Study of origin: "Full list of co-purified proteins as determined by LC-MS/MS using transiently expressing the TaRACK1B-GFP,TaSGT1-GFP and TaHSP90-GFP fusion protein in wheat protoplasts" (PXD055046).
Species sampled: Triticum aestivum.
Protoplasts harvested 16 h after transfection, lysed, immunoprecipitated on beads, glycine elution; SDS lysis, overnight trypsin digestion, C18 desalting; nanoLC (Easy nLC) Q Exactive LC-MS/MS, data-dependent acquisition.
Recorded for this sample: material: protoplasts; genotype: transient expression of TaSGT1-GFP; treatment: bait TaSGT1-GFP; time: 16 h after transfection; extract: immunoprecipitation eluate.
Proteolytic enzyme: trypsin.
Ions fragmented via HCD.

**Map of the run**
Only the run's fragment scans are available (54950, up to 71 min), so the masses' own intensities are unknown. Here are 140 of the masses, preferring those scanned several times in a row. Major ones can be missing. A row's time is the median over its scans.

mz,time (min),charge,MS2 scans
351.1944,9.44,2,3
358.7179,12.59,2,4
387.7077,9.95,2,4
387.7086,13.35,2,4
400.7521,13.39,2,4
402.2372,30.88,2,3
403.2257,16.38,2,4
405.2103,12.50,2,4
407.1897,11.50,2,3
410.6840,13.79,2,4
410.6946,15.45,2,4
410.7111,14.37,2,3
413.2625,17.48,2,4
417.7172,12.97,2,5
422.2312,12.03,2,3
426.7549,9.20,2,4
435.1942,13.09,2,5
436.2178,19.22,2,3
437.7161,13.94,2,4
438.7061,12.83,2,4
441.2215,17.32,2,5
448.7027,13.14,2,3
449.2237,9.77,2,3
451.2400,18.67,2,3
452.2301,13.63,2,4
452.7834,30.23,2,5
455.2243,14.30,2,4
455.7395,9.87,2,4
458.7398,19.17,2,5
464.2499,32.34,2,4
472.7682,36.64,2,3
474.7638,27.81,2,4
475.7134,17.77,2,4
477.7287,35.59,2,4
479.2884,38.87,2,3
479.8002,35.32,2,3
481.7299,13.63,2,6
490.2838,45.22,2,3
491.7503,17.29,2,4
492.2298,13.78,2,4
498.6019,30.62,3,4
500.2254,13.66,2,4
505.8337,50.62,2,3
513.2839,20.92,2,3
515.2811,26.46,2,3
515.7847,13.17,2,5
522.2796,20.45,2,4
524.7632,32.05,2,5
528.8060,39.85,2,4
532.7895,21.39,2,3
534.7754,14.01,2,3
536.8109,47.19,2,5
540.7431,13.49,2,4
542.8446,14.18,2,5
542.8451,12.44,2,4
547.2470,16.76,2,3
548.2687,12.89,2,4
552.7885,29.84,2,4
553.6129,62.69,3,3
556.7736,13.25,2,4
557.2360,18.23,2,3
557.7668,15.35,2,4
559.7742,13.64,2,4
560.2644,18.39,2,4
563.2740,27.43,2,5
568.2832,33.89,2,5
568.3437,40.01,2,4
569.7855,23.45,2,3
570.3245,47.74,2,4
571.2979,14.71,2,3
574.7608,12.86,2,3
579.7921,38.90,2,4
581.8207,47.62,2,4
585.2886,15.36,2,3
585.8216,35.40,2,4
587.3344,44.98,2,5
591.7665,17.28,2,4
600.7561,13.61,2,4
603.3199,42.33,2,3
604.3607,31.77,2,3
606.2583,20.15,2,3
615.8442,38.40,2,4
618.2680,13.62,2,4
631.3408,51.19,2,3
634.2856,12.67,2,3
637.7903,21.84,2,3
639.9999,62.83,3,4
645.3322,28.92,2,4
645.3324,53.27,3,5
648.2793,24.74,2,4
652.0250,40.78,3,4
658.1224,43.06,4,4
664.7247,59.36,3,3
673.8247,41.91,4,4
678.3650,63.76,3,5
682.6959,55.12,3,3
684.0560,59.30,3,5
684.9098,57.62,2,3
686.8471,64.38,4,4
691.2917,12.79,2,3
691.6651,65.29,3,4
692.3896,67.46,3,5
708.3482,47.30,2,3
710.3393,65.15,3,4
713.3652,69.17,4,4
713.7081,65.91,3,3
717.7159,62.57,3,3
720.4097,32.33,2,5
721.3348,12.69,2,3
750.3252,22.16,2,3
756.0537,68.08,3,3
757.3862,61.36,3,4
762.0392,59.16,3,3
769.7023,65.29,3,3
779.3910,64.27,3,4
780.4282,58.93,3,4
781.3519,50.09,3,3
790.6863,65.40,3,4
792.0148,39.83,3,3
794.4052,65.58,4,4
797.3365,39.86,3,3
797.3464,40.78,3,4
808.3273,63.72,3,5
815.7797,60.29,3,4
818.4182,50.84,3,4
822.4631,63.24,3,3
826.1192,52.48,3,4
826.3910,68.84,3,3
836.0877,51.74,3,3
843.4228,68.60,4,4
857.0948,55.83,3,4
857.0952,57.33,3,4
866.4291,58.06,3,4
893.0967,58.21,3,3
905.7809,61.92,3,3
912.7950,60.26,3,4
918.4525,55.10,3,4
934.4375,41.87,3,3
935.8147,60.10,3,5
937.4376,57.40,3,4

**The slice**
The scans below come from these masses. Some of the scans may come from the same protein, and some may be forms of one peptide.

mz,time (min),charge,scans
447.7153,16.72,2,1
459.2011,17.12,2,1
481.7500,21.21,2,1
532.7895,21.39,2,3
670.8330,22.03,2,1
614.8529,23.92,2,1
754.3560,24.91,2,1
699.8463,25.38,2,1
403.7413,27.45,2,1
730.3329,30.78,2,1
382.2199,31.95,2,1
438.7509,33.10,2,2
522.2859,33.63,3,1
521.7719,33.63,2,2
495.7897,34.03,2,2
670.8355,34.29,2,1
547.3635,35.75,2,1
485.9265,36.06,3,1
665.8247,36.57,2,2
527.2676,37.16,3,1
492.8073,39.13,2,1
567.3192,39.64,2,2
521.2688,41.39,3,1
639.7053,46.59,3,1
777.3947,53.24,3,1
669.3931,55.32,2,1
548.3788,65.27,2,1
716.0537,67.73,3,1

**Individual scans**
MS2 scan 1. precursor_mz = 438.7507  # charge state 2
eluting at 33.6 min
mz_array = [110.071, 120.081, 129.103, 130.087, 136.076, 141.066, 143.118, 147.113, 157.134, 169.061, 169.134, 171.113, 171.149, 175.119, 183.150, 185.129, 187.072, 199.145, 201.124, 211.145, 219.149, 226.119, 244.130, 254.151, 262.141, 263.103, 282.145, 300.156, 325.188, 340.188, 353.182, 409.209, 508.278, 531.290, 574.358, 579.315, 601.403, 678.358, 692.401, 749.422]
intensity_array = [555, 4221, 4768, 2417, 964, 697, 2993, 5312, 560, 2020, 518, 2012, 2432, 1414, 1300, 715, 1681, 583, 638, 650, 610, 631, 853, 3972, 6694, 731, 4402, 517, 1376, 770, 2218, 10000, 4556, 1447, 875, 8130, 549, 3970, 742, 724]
Putative peptide: VVFGEIGR (55%); or VVFLNER (35%)
Peak labels for the first candidate: 120.081: F immonium, 171.149: a2, 175.119: y1, 199.145: b2, 531.290: y5, 678.358: y6
Likely interfering peptide: EGIAVFDK (2+, m/z 439.73): 147.113: y1, 187.072: b2, 262.141: y2, 300.156: b3, 409.209: y3, 508.278: y4, 579.315: y5, 692.401: y6, 749.422: y7

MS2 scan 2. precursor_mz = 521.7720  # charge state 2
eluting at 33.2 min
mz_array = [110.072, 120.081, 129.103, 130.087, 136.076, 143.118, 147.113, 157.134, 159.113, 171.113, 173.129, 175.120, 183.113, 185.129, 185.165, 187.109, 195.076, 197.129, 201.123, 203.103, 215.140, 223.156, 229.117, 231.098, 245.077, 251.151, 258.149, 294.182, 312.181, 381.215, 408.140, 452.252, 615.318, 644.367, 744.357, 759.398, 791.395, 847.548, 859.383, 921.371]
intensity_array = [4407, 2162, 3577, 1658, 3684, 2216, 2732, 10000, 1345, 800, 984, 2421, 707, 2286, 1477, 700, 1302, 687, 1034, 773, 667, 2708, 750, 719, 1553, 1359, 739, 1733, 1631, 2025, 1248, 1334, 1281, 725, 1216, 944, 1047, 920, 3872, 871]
Putative peptide: HIWDTLEK picked at isotope +1 (35%)
Peak labels: 110.072: H immonium, 129.103: y1-H2O, 130.087: y1-NH3, 147.113: y1, 223.156: a2, 251.151: b2, 258.149: y2-H2O, 791.395: y6

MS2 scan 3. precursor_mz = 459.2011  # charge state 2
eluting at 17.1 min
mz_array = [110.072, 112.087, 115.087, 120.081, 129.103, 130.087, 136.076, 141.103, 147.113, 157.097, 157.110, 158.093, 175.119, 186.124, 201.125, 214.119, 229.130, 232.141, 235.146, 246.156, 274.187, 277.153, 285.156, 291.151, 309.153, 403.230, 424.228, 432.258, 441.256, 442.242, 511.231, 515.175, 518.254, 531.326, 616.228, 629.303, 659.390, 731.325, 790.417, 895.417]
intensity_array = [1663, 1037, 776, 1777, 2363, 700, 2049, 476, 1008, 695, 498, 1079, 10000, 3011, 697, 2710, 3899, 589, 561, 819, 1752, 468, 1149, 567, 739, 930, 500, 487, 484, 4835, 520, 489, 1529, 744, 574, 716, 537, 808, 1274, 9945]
Putative peptide: unidentified

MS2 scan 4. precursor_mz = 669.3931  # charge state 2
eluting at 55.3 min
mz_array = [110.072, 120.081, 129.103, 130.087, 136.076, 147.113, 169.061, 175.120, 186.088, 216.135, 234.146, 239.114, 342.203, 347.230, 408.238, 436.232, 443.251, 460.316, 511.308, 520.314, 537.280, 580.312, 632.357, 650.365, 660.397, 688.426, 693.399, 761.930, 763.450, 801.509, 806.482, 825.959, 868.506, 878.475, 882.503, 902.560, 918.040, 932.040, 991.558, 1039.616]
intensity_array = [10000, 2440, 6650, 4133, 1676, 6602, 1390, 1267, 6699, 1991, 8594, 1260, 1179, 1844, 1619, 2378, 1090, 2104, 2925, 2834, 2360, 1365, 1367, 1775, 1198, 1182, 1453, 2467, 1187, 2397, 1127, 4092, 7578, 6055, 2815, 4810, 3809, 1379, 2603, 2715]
Putative peptide: ANIHTLLDLLSK (99%)
Peak labels: 110.072: H immonium, 129.103: y1-H2O, 130.087: y1-NH3, 147.113: y1, 169.061: b2-NH3, 186.088: b2, 216.135: y2-H2O, 234.146: y2, 239.114: internal-HT, 342.203: internal-LLD, 347.230: y3, 408.238: a4, 436.232: b4, 443.251: internal-TLLD, 460.316: y4, 511.308: y9-H2O^2+, 520.314: y9^2+, 537.280: b5, 632.357: b6-H2O, 650.365: b6, 688.426: y6, 763.450: b7, 801.509: y7, 878.475: b8, 902.560: y8, 991.558: b9, 1039.616: y9

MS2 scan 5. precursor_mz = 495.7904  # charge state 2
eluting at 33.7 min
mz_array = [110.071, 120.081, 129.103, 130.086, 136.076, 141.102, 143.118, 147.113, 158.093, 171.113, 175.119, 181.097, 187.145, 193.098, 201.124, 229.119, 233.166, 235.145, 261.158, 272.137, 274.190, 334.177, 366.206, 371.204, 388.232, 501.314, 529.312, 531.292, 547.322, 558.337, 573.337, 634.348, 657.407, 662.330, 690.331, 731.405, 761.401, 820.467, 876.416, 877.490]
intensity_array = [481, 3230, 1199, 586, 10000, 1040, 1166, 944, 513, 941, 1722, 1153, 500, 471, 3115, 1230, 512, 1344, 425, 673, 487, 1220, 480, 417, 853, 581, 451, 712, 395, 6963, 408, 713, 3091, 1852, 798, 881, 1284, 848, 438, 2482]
Putative peptide: LGYVGIVNR (99%)
Peak labels: 136.076: Y immonium, 143.118: a2, 158.093: y1-NH3, 171.113: b2, 175.119: y1, 272.137: y2-NH3, 334.177: b3, 371.204: y3-NH3, 388.232: y3, 501.314: y4, 558.337: y5, 657.407: y6, 820.467: y7, 877.490: y8

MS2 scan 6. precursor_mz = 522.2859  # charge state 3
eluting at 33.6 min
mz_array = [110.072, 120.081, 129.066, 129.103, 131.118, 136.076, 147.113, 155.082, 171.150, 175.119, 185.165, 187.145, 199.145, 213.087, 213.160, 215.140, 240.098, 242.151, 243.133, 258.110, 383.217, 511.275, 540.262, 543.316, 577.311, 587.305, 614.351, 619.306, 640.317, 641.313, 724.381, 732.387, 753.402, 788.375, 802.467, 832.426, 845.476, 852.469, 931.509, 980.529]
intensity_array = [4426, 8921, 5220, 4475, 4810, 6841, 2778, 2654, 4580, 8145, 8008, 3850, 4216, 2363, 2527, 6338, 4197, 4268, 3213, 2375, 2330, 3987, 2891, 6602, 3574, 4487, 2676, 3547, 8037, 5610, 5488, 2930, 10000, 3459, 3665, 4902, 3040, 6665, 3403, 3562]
Putative peptide: IQETLQVLEQAHR (99%)
Peak labels: 110.072: H immonium, 175.119: y1, 242.151: b2, 383.217: y3, 511.275: y4, 640.317: y5, 753.402: y6, 852.469: y7, 980.529: y8

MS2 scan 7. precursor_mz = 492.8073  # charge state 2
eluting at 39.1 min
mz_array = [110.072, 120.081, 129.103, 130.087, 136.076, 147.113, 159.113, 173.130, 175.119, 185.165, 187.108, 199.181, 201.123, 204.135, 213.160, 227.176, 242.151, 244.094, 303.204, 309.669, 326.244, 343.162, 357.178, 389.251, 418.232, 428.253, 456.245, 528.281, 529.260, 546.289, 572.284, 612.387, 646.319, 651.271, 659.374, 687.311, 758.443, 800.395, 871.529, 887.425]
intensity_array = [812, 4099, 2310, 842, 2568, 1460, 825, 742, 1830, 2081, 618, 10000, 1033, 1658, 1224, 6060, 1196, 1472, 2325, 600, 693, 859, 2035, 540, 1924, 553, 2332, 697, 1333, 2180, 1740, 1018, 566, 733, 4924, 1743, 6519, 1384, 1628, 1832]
Putative peptide: ILVLQDVGK (99%)
Peak labels: 129.103: y1-H2O, 130.087: y1-NH3, 147.113: y1, 185.165: internal-LV-CO, 187.108: y2-NH3, 199.181: a2, 204.135: y2, 213.160: internal-LV, 227.176: b2, 242.151: internal-LQ, 244.094: internal-QD, 303.204: y3, 326.244: b3, 343.162: internal-QDV, 357.178: internal-LQD, 418.232: y4, 456.245: internal-VLQD, 528.281: y5-H2O, 529.260: y5-NH3, 546.289: y5, 659.374: y6, 758.443: y7, 871.529: y8

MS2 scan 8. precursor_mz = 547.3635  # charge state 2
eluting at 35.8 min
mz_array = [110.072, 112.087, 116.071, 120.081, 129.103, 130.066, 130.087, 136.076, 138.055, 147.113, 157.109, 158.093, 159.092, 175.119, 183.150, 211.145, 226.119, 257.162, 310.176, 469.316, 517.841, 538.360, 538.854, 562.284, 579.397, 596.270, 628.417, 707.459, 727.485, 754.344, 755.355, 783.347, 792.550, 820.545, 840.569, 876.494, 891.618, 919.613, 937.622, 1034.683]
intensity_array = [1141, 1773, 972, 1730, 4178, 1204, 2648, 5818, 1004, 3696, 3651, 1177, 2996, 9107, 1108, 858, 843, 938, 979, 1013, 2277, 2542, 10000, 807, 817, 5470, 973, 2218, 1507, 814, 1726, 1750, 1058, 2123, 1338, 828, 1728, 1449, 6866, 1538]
Putative peptide: RPLVLQLVR (99%)
Peak labels: 112.087: R-NH3 immonium, 157.109: y1-H2O, 158.093: y1-NH3, 175.119: y1, 183.150: internal-PL-CO, 211.145: internal-PL, 257.162: y2-NH3, 469.316: y8^2+, 538.360: prec-H2O^2+, 538.854: prec-NH3^2+, 579.397: b5, 628.417: y5, 707.459: b6, 727.485: y6, 792.550: a7, 820.545: b7, 840.569: y7, 891.618: a8, 919.613: b8, 937.622: y8

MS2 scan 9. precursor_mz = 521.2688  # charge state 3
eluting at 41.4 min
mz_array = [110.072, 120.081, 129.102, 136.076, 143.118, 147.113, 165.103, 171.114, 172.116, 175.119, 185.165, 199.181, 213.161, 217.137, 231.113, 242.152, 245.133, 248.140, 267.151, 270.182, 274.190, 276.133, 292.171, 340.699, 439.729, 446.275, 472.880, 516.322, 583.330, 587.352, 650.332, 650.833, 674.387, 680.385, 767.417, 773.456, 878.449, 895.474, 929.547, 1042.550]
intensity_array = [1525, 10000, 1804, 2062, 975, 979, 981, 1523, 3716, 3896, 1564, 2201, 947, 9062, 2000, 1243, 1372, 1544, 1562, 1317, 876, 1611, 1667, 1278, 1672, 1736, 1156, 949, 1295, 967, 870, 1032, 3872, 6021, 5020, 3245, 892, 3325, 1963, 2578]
Putative peptide: MLQFFQSPHASLR (99%)
Peak labels: 110.072: H immonium, 120.081: F immonium, 175.119: y1, 217.137: a2, 242.152: internal-LQ, 245.133: b2, 248.140: internal-QF-CO, 276.133: internal-QF, 292.171: y5^2+, 340.699: y6^2+, 439.729: y8-NH3^2+, 446.275: y4, 583.330: y5, 650.332: y11-H2O^2+, 650.833: y11-NH3^2+, 680.385: y6, 767.417: y7, 878.449: y8-NH3, 895.474: y8, 1042.550: y9

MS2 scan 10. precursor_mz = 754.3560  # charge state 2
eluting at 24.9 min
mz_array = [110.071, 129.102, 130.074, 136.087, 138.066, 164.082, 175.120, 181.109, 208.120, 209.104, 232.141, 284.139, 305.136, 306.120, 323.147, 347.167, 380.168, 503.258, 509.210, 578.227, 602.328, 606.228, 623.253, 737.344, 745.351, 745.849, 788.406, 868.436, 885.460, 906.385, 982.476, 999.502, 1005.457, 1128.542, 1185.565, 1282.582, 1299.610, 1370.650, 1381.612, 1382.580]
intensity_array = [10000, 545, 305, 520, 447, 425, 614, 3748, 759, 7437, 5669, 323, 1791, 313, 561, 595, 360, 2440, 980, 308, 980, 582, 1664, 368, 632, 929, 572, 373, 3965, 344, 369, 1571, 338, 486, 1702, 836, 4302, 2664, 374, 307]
Putative peptide: HANGENPWVGVDGR (99%)
Peak labels: 110.071: H immonium, 175.120: y1, 181.109: a2, 209.104: b2, 232.141: y2, 284.139: internal-PW, 305.136: b3-H2O, 306.120: b3-NH3, 323.147: b3, 347.167: y3, 380.168: b4, 503.258: y5, 509.210: b5, 602.328: y6, 606.228: b6-NH3, 623.253: b6, 745.351: prec-H2O^2+, 745.849: prec-NH3^2+, 788.406: y7, 868.436: y8-NH3, 885.460: y8, 906.385: b8, 982.476: y9-NH3, 999.502: y9, 1005.457: b9, 1128.542: y10, 1185.565: y11, 1282.582: y12-NH3, 1299.610: y12, 1370.650: y13

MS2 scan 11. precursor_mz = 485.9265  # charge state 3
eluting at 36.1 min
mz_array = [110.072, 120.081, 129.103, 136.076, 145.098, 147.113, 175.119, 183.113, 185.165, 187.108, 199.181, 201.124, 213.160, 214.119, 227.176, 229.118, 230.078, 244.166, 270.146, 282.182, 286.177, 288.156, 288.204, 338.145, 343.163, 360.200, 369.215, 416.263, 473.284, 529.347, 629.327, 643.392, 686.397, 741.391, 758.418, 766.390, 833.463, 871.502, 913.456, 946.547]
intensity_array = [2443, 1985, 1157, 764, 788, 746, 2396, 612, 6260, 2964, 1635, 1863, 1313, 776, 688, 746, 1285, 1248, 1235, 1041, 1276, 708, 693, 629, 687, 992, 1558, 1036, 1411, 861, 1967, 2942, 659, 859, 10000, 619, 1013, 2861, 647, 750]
Putative peptide: ATAEHLFNVINAR (99%)
Peak labels: 110.072: H immonium, 120.081: F immonium, 145.098: a2, 175.119: y1, 360.200: y3, 473.284: y4, 686.397: y6, 833.463: y7, 946.547: y8

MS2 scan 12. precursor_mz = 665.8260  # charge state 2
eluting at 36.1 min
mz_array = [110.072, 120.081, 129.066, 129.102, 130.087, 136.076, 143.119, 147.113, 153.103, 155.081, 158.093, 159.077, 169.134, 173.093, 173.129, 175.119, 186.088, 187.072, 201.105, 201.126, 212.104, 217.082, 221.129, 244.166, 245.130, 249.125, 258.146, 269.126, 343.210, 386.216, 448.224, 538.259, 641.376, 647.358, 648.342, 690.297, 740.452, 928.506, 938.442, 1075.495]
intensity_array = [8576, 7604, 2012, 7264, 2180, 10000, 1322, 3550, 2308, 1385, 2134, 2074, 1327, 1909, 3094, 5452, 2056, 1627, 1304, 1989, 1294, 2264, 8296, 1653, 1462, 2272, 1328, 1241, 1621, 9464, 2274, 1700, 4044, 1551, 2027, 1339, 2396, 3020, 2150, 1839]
Putative peptide: DASEGMVGQLPAR (99%)
Peak labels: 158.093: y1-NH3, 159.077: a2, 175.119: y1, 187.072: b2, 343.210: y3, 641.376: y6, 928.506: y9

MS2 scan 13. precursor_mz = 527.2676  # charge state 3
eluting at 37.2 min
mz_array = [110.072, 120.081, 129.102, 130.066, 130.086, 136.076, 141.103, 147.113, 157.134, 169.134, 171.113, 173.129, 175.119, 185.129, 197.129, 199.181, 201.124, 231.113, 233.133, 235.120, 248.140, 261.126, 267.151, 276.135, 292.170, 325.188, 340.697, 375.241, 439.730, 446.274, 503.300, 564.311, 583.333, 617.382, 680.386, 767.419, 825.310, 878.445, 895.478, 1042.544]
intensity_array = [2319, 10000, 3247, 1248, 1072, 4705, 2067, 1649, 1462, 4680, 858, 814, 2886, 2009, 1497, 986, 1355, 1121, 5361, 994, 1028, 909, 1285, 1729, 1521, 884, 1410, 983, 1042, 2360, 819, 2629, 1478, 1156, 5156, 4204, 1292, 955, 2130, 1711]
Putative peptide: M[Oxidation]LQFFQSPHASLR picked at isotope +2 (98%)
Peak labels: 110.072: H immonium, 120.081: F immonium, 173.129: internal-SL-CO, 175.119: y1, 197.129: b2-CH4SO, 201.124: internal-SL, 233.133: a2, 235.120: internal-PH, 248.140: internal-QF-CO, 261.126: b2, 276.135: internal-QF, 292.170: y5^2+, 325.188: b3-CH4SO, 340.697: y6^2+, 439.730: y8-NH3^2+, 446.274: y4, 583.333: y5, 680.386: y6, 767.419: y7, 878.445: y8-NH3, 895.478: y8, 1042.544: y9

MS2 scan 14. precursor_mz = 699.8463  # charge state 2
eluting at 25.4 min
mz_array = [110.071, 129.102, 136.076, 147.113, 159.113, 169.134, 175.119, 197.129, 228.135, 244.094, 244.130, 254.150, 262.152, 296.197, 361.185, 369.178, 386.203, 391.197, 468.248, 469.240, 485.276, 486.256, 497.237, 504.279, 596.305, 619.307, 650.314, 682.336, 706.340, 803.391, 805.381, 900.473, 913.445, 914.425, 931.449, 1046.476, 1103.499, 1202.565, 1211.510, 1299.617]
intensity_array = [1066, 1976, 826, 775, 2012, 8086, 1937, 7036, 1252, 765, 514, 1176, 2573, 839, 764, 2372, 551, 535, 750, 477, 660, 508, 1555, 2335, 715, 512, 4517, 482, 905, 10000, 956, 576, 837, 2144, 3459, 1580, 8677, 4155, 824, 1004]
Putative peptide: VPVGDQPSDIESR (99%)
Peak labels: 169.134: a2, 175.119: y1, 197.129: b2, 244.094: internal-DQ, 254.150: internal-PVG, 262.152: y2, 296.197: b3, 369.178: internal-PVGD, 391.197: y3, 468.248: b5, 497.237: internal-PVGDQ, 504.279: y4, 596.305: b6, 619.307: y5, 650.314: y12^2+, 706.340: y6, 803.391: y7, 913.445: y8-H2O, 914.425: y8-NH3, 931.449: y8, 1046.476: y9, 1103.499: y10, 1202.565: y11, 1299.617: y12

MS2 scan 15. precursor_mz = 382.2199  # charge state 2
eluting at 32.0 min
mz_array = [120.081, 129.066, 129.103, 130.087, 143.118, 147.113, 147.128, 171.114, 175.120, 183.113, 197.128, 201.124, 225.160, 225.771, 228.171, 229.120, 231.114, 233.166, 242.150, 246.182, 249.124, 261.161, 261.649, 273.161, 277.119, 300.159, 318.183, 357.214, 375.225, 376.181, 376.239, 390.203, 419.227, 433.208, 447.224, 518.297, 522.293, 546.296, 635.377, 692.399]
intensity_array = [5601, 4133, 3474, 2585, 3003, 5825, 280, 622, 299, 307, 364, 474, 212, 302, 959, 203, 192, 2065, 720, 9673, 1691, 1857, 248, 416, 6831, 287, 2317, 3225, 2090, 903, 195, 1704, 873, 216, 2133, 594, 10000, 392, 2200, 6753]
Putative peptide: AGLFEVK (99%)
Peak labels: 120.081: F immonium, 129.066: b2, 129.103: y1-H2O, 130.087: y1-NH3, 143.118: internal-GL-CO, 147.113: y1, 171.114: internal-GL, 201.124: internal-EV-CO, 228.171: y2-H2O, 229.120: internal-EV, 233.166: internal-LF-CO, 242.150: b3, 246.182: y2, 249.124: internal-FE-CO, 261.161: internal-LF, 261.649: y4^2+, 277.119: internal-FE, 318.183: internal-GLF, 357.214: y3-H2O, 375.225: y3, 390.203: internal-LFE, 447.224: internal-GLFE, 522.293: y4, 635.377: y5, 692.399: y6

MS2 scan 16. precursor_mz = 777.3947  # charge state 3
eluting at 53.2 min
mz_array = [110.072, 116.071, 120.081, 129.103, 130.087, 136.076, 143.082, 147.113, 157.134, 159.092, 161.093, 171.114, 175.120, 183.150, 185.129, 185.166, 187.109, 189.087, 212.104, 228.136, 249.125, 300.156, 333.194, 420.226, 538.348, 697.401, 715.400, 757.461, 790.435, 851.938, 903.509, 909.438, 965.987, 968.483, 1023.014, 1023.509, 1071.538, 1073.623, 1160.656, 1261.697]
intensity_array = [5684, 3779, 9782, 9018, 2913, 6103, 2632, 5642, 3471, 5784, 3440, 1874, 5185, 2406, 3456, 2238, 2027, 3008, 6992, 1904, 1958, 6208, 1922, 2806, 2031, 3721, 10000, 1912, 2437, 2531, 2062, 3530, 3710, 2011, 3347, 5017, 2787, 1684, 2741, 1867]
Putative peptide: unassigned

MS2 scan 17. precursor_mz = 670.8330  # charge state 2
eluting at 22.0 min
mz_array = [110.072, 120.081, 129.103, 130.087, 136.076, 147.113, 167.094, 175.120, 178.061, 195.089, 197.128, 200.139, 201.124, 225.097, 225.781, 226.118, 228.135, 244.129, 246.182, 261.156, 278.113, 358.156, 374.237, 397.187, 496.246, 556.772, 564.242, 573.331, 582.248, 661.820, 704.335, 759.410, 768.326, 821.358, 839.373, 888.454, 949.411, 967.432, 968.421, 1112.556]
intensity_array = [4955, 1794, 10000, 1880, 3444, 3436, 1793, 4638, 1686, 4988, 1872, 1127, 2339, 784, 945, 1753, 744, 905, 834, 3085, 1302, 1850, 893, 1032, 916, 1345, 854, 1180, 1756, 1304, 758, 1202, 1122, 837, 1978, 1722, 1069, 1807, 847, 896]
Putative peptide: EVSHEWAQINK (99%)
Peak labels: 110.072: H immonium, 129.103: y1-H2O, 130.087: y1-NH3, 147.113: y1, 200.139: internal-IN-CO, 201.124: a2, 225.097: internal-SH, 228.135: internal-IN, 244.129: y2-NH3, 261.156: y2, 374.237: y3, 556.772: y9^2+, 564.242: b5-H2O, 573.331: y5, 582.248: b5, 661.820: prec-H2O^2+, 759.410: y6, 768.326: b6, 821.358: b7-H2O, 839.373: b7, 888.454: y7, 949.411: b8-H2O, 967.432: b8, 1112.556: y9

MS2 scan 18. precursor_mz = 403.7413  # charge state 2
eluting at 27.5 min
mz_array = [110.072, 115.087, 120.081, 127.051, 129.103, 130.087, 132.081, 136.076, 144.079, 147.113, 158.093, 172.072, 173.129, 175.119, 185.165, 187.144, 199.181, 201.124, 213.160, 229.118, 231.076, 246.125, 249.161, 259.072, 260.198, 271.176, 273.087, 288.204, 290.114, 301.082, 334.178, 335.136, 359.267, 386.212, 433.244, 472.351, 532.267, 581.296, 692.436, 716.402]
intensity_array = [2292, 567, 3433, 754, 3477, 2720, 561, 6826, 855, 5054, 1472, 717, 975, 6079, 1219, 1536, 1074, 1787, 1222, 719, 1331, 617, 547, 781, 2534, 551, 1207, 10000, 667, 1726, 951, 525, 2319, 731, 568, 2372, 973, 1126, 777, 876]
Putative peptide: NGYIVIK (99%)
Peak labels: 129.103: y1-H2O, 130.087: y1-NH3, 136.076: Y immonium, 144.079: a2, 147.113: y1, 172.072: b2, 260.198: y2, 334.178: internal-GYI, 335.136: b3, 359.267: y3, 433.244: internal-GYIV, 472.351: y4, 692.436: y6

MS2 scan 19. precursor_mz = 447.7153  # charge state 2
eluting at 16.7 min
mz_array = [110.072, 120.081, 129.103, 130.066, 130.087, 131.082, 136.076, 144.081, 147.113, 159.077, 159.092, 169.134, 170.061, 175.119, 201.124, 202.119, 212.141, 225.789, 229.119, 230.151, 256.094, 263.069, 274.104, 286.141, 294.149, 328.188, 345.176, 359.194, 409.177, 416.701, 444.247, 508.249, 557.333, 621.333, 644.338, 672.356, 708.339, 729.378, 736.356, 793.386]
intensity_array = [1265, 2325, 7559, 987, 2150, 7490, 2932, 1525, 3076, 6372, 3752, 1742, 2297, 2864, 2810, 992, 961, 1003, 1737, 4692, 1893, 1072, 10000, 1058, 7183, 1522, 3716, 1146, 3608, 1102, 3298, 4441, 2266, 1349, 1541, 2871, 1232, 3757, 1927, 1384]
Putative peptide: TGDIVDM[Oxidation]K (99%)
Peak labels: 129.103: y1-H2O, 130.087: y1-NH3, 131.082: a2, 147.113: y1, 159.077: b2, 201.124: internal-DI-CO, 229.119: internal-DI, 230.151: y2-CH4SO, 256.094: b3-H2O, 263.069: internal-DM[Oxidation], 274.104: b3, 286.141: internal-GDI, 294.149: y2, 328.188: internal-DIV, 345.176: y3-CH4SO, 409.177: y3, 444.247: y4-CH4SO, 508.249: y4, 557.333: y5-CH4SO, 621.333: y5, 672.356: y6-CH4SO, 729.378: y7-CH4SO, 736.356: y6, 793.386: y7

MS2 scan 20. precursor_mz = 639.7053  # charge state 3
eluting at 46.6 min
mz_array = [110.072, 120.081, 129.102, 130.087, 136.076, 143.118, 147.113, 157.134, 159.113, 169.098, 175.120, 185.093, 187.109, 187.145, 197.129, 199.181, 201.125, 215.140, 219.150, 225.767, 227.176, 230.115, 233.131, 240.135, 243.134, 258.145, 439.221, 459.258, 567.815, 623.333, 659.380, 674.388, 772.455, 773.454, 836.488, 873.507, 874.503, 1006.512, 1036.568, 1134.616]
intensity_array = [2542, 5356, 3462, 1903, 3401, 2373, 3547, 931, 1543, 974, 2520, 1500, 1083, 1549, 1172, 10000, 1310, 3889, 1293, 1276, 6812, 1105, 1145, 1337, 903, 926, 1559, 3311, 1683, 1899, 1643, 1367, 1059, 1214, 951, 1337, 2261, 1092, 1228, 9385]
Putative peptide: LLIITTQPYTVEEIRK (90%)
Peak labels: 129.102: y1-H2O, 130.087: y1-NH3, 136.076: Y immonium, 147.113: y1, 187.145: internal-IT-CO, 197.129: internal-IT-H2O, 199.181: a2, 201.125: internal-TV, 215.140: internal-IT, 227.176: b2, 230.115: internal-TQ, 243.134: internal-EI, 567.815: y9^2+, 623.333: y10-NH3^2+, 674.388: y5, 773.454: y6, 874.503: y7, 1134.616: y9

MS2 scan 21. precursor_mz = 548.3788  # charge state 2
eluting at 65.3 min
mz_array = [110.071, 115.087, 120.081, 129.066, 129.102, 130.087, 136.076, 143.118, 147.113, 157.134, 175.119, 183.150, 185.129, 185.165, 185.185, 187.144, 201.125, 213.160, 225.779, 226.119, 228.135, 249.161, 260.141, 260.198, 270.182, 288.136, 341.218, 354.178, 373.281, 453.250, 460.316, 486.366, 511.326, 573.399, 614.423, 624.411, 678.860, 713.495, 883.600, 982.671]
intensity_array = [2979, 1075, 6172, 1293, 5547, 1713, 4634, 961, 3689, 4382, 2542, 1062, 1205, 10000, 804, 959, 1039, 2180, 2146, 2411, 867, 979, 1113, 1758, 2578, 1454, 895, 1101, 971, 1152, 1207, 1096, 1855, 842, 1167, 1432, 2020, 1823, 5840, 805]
Putative peptide: IVGLVQLLLK (99%)
Peak labels: 129.102: y1-H2O, 130.087: y1-NH3, 147.113: y1, 185.165: a2, 213.160: b2, 260.198: y2, 270.182: b3, 341.218: internal-LVQ, 373.281: y3, 486.366: y4, 614.423: y5, 713.495: y6, 883.600: y8, 982.671: y9

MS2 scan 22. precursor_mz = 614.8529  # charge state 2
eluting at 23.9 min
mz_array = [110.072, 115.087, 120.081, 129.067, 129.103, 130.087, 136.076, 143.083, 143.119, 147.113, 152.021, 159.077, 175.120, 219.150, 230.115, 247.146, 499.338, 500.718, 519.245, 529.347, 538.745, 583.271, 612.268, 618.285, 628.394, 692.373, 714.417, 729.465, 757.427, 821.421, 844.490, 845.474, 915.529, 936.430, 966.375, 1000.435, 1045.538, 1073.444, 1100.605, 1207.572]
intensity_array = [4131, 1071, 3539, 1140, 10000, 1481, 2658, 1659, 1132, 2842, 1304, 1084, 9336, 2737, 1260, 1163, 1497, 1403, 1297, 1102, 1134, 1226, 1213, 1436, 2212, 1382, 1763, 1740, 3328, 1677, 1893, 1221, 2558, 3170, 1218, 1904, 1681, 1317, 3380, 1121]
Putative peptide: KGQADTVGIALR (99%)
Peak labels: 175.120: y1, 529.347: y5, 729.465: y7, 844.490: y8, 915.529: y9, 1100.605: y11

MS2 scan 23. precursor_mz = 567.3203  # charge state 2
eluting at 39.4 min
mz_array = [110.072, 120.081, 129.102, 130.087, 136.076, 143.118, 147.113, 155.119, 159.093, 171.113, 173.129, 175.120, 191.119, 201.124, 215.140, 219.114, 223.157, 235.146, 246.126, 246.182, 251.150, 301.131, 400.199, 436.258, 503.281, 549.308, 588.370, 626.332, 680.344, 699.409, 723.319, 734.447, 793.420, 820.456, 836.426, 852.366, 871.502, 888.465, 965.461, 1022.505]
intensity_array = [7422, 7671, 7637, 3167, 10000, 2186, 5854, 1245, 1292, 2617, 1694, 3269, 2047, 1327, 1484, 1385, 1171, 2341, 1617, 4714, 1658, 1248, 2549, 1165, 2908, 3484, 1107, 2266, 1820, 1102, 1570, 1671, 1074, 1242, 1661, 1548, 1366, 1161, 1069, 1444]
Putative peptide: VYHLFLDVK (99%)
Peak labels: 110.072: H immonium, 120.081: F immonium, 129.102: y1-H2O, 130.087: y1-NH3, 136.076: Y immonium, 147.113: y1, 223.157: internal-HL-CO, 235.146: a2, 246.182: y2, 251.150: internal-HL, 301.131: internal-YH, 400.199: b3, 436.258: y7^2+, 734.447: y6, 871.502: y7, 888.465: b7

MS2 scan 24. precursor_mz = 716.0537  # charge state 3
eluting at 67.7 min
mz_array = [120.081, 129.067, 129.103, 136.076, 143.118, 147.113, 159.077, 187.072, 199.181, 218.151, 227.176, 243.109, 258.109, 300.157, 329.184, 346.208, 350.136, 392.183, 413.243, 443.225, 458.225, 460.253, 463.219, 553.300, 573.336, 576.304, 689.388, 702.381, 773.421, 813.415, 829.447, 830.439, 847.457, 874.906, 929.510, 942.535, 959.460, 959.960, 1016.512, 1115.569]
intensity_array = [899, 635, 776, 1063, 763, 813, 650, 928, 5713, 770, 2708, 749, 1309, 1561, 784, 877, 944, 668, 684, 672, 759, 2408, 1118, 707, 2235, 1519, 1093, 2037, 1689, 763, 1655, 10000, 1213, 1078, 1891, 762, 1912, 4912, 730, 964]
Putative peptide: ILYDALGTLADAVGAELNQAK (99%)
Peak labels: 129.067: internal-GA, 129.103: y1-H2O, 136.076: Y immonium, 147.113: y1, 159.077: internal-GT, 187.072: internal-DA, 199.181: a2, 218.151: y2, 227.176: b2, 243.109: internal-NQ, 258.109: internal-ADA, 300.157: internal-DAL, 329.184: y3-NH3, 346.208: y3, 350.136: internal-YDA, 392.183: internal-LYD, 443.225: y4-NH3, 460.253: y4, 463.219: internal-LYDA, 573.336: y5, 576.304: b5, 689.388: b6, 702.381: y6, 773.421: y7, 813.415: y8-NH3, 829.447: b8-H2O, 830.439: y8, 847.457: b8, 929.510: y9, 942.535: b9-H2O, 1115.569: y11

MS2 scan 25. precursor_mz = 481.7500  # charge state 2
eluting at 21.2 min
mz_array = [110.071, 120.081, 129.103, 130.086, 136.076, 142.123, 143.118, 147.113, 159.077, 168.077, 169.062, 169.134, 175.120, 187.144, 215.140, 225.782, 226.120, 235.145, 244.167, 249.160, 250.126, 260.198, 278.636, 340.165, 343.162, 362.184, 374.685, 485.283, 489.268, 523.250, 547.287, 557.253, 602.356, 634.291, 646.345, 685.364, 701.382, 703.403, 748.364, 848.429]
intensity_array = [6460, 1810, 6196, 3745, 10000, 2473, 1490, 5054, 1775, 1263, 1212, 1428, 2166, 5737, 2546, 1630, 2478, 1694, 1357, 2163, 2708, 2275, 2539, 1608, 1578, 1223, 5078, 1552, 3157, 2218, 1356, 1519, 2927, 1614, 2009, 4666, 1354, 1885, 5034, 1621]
Putative peptide: LTPQNFDK (85%)
Peak labels: 120.081: F immonium, 129.103: y1-H2O, 130.086: y1-NH3, 147.113: y1, 187.144: a2, 215.140: b2, 340.165: internal-PQN, 374.685: y6^2+, 523.250: y4, 634.291: y5-NH3, 748.364: y6

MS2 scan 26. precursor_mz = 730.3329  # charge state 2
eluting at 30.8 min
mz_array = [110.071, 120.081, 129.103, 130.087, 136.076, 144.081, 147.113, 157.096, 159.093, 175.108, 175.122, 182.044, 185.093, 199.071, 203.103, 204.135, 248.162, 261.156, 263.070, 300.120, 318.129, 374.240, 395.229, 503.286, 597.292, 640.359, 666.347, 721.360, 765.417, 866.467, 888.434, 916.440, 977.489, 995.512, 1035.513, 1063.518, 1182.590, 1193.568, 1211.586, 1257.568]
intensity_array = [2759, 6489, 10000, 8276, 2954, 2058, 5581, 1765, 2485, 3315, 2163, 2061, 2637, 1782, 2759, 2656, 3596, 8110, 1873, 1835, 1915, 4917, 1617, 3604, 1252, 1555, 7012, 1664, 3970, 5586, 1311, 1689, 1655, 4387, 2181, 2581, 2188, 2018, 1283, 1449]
Putative peptide: TTDM[Oxidation]ETVYELGGK (99%)
Peak labels: 129.103: y1-H2O, 130.087: y1-NH3, 136.076: Y immonium, 147.113: y1, 175.108: a2, 185.093: b2-H2O, 203.103: b2, 204.135: y2, 261.156: y3, 263.070: internal-DM[Oxidation], 300.120: b3-H2O, 318.129: b3, 374.240: y4, 503.286: y5, 666.347: y6, 765.417: y7, 866.467: y8, 977.489: y9-H2O, 995.512: y9, 1193.568: y11-CH4SO, 1257.568: y11

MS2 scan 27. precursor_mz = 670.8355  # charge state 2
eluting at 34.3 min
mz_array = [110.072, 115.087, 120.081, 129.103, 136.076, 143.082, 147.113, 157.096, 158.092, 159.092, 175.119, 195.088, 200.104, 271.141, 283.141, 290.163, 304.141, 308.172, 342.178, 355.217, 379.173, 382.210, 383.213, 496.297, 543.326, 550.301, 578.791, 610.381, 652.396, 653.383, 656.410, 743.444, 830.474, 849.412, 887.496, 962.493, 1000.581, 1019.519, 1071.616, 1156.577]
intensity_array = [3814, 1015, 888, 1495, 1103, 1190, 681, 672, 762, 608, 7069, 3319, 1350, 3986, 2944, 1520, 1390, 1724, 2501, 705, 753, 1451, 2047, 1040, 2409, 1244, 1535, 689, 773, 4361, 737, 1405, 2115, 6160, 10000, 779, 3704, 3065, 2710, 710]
Putative peptide: SPHGIPSDFLDR (99%)
Peak labels: 110.072: H immonium, 120.081: F immonium, 157.096: a2, 158.092: y1-NH3, 175.119: y1, 304.141: b3-H2O, 308.172: internal-HGI, 379.173: b4, 550.301: y4, 578.791: y10^2+, 849.412: y7, 962.493: y8, 1019.519: y9, 1156.577: y10

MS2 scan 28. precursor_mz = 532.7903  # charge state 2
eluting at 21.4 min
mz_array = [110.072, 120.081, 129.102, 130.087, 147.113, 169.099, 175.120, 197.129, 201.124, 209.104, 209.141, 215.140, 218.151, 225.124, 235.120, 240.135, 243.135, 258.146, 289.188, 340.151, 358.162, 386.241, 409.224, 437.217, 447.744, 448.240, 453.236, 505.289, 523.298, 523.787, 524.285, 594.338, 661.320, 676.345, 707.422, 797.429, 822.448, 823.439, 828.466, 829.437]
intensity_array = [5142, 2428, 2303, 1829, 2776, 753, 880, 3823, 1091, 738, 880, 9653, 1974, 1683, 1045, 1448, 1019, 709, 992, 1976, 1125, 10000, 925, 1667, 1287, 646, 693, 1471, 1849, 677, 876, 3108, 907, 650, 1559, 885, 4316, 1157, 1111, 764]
Putative peptide: ELDIAHPAAK (65%); or ELDLAHPAAK (30%)
Peak labels for the first candidate: 110.072: H immonium, 129.102: y1-H2O, 130.087: y1-NH3, 147.113: y1, 169.099: internal-PA, 201.124: y2-NH3, 209.104: internal-AH, 215.140: a2, 218.151: y2, 225.124: b2-H2O, 235.120: internal-HP, 240.135: internal-PAA, 243.135: b2, 289.188: y3, 340.151: b3-H2O, 358.162: b3, 386.241: y4, 437.217: internal-DIAH, 453.236: b4-H2O, 523.298: y5, 523.787: prec-H2O^2+, 524.285: prec-H2O^2+ iso1, 594.338: y6, 707.422: y7, 822.448: y8

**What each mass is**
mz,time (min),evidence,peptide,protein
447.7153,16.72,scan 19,TGDIVDM[Oxidation]K,T-complex protein 1 subunit gamma (A0A9R1LX21)
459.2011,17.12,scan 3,unassigned,-
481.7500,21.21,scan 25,LTPQNFDK,Eukaryotic translation initiation factor 4G (A0A9R1ERU9)
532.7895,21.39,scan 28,ELDIAHPAAK (I or L uncertain),T-complex protein 1 subunit gamma (A0A9R1LX21)
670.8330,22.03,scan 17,EVSHEWAQINK,Heat shock protein 90 (F4Y590)
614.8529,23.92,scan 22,KGQADTVGIALR,rpoA
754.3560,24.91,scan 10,HANGENPWVGVDGR,T-complex protein 1 subunit gamma (A0A9R1LX21)
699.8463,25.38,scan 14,VPVGDQPSDIESR,Uncharacterized protein (A0A7H4LHU3)
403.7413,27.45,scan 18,NGYIVIK,-
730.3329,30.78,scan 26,TTDM[Oxidation]ETVYELGGK,RuvB-like helicase (A0A9R1DYX2)
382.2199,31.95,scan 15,AGLFEVK,T-complex protein 1 subunit gamma (A0A9R1LX21)
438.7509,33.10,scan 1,VVFGEIGR (uncertain),"Glycerol-3-phosphate dehydrogenase [NAD(+)] (A0A9R1FZM3), if the peptide is right"
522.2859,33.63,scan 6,IQETLQVLEQAHR,Uncharacterized protein (A0A7H4LHU3)
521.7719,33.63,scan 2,HIWDTLEK picked at isotope +1 (only a guess),"rpoA, if the peptide is right"
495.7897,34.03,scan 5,LGYVGIVNR,Uncharacterized protein (A0A7H4LHU3)
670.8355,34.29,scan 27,SPHGIPSDFLDR,RuvB-like helicase (A0A9R1DYX2)
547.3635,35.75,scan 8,RPLVLQLVR,Uncharacterized protein (A0A7H4LHU3)
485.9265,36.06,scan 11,ATAEHLFNVINAR,Glycerol-3-phosphate dehydrogenase [NAD(+)] (A0A9R1FZM3)
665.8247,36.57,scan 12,DASEGMVGQLPAR,RuvB-like helicase (A0A9R1DYX2)
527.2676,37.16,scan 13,M[Oxidation]LQFFQSPHASLR picked at isotope +2,Transportin-1 (A0A3B6B9S5)
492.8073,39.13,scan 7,ILVLQDVGK,Eukaryotic translation initiation factor 4G (A0A9R1ERU9)
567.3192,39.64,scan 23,VYHLFLDVK,RuvB-like helicase (A0A9R1DYX2)
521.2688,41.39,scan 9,MLQFFQSPHASLR,Transportin-1 (A0A3B6B9S5)
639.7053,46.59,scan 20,LLIITTQPYTVEEIRK,RuvB-like helicase (A0A9R1DYX2)
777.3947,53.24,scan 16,unassigned,-
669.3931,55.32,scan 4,ANIHTLLDLLSK,rpoA
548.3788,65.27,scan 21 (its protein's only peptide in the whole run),IVGLVQLLLK,Nuclear pore complex protein NUP205 (A0A9R1I6X6) (rests on one peptide)
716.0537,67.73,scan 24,ILYDALGTLADAVGAELNQAK,Transportin-1 (A0A3B6B9S5)

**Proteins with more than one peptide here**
- Scans 4 and 22: 2 peptides of DNA-directed RNA polymerase subunit alpha (rpoA, P12073). These scans cover residues 39-50 and 290-301 of its 339 residues. Scan 2 may belong here too.
- Scans 5, 6, 8 and 14: 4 peptides of Uncharacterized protein (CAMPLR22A2D_LOCUS2792, A0A7H4LHU3). These scans cover residues 141-149, 219-231, 305-313 and 777-789 of its 830 residues.
- Scans 7 and 25: 2 peptides of Eukaryotic translation initiation factor 4G (CAMPLR22A2D_LOCUS1992, A0A9R1ERU9). These scans cover residues 1276-1283 and 1797-1805 of its 1873 residues.
- Scans 9, 13 and 24: 2 peptides of Transportin-1 (LOC123191226, A0A3B6B9S5). These scans cover residues 190-202 and 545-565 of its 897 residues.
- Scans 10, 15, 19 and 28: 4 peptides of T-complex protein 1 subunit gamma (CFC21_098529, A0A9R1LX21). These scans cover residues 69-78, 349-355 and 472-493 of its 558 residues.
- Scans 12, 20, 23, 26 and 27: 5 peptides of RuvB-like helicase (CFC21_016233, A0A9R1DYX2). These scans cover residues 38-50, 172-184, 349-376 and 436-444 of its 474 residues.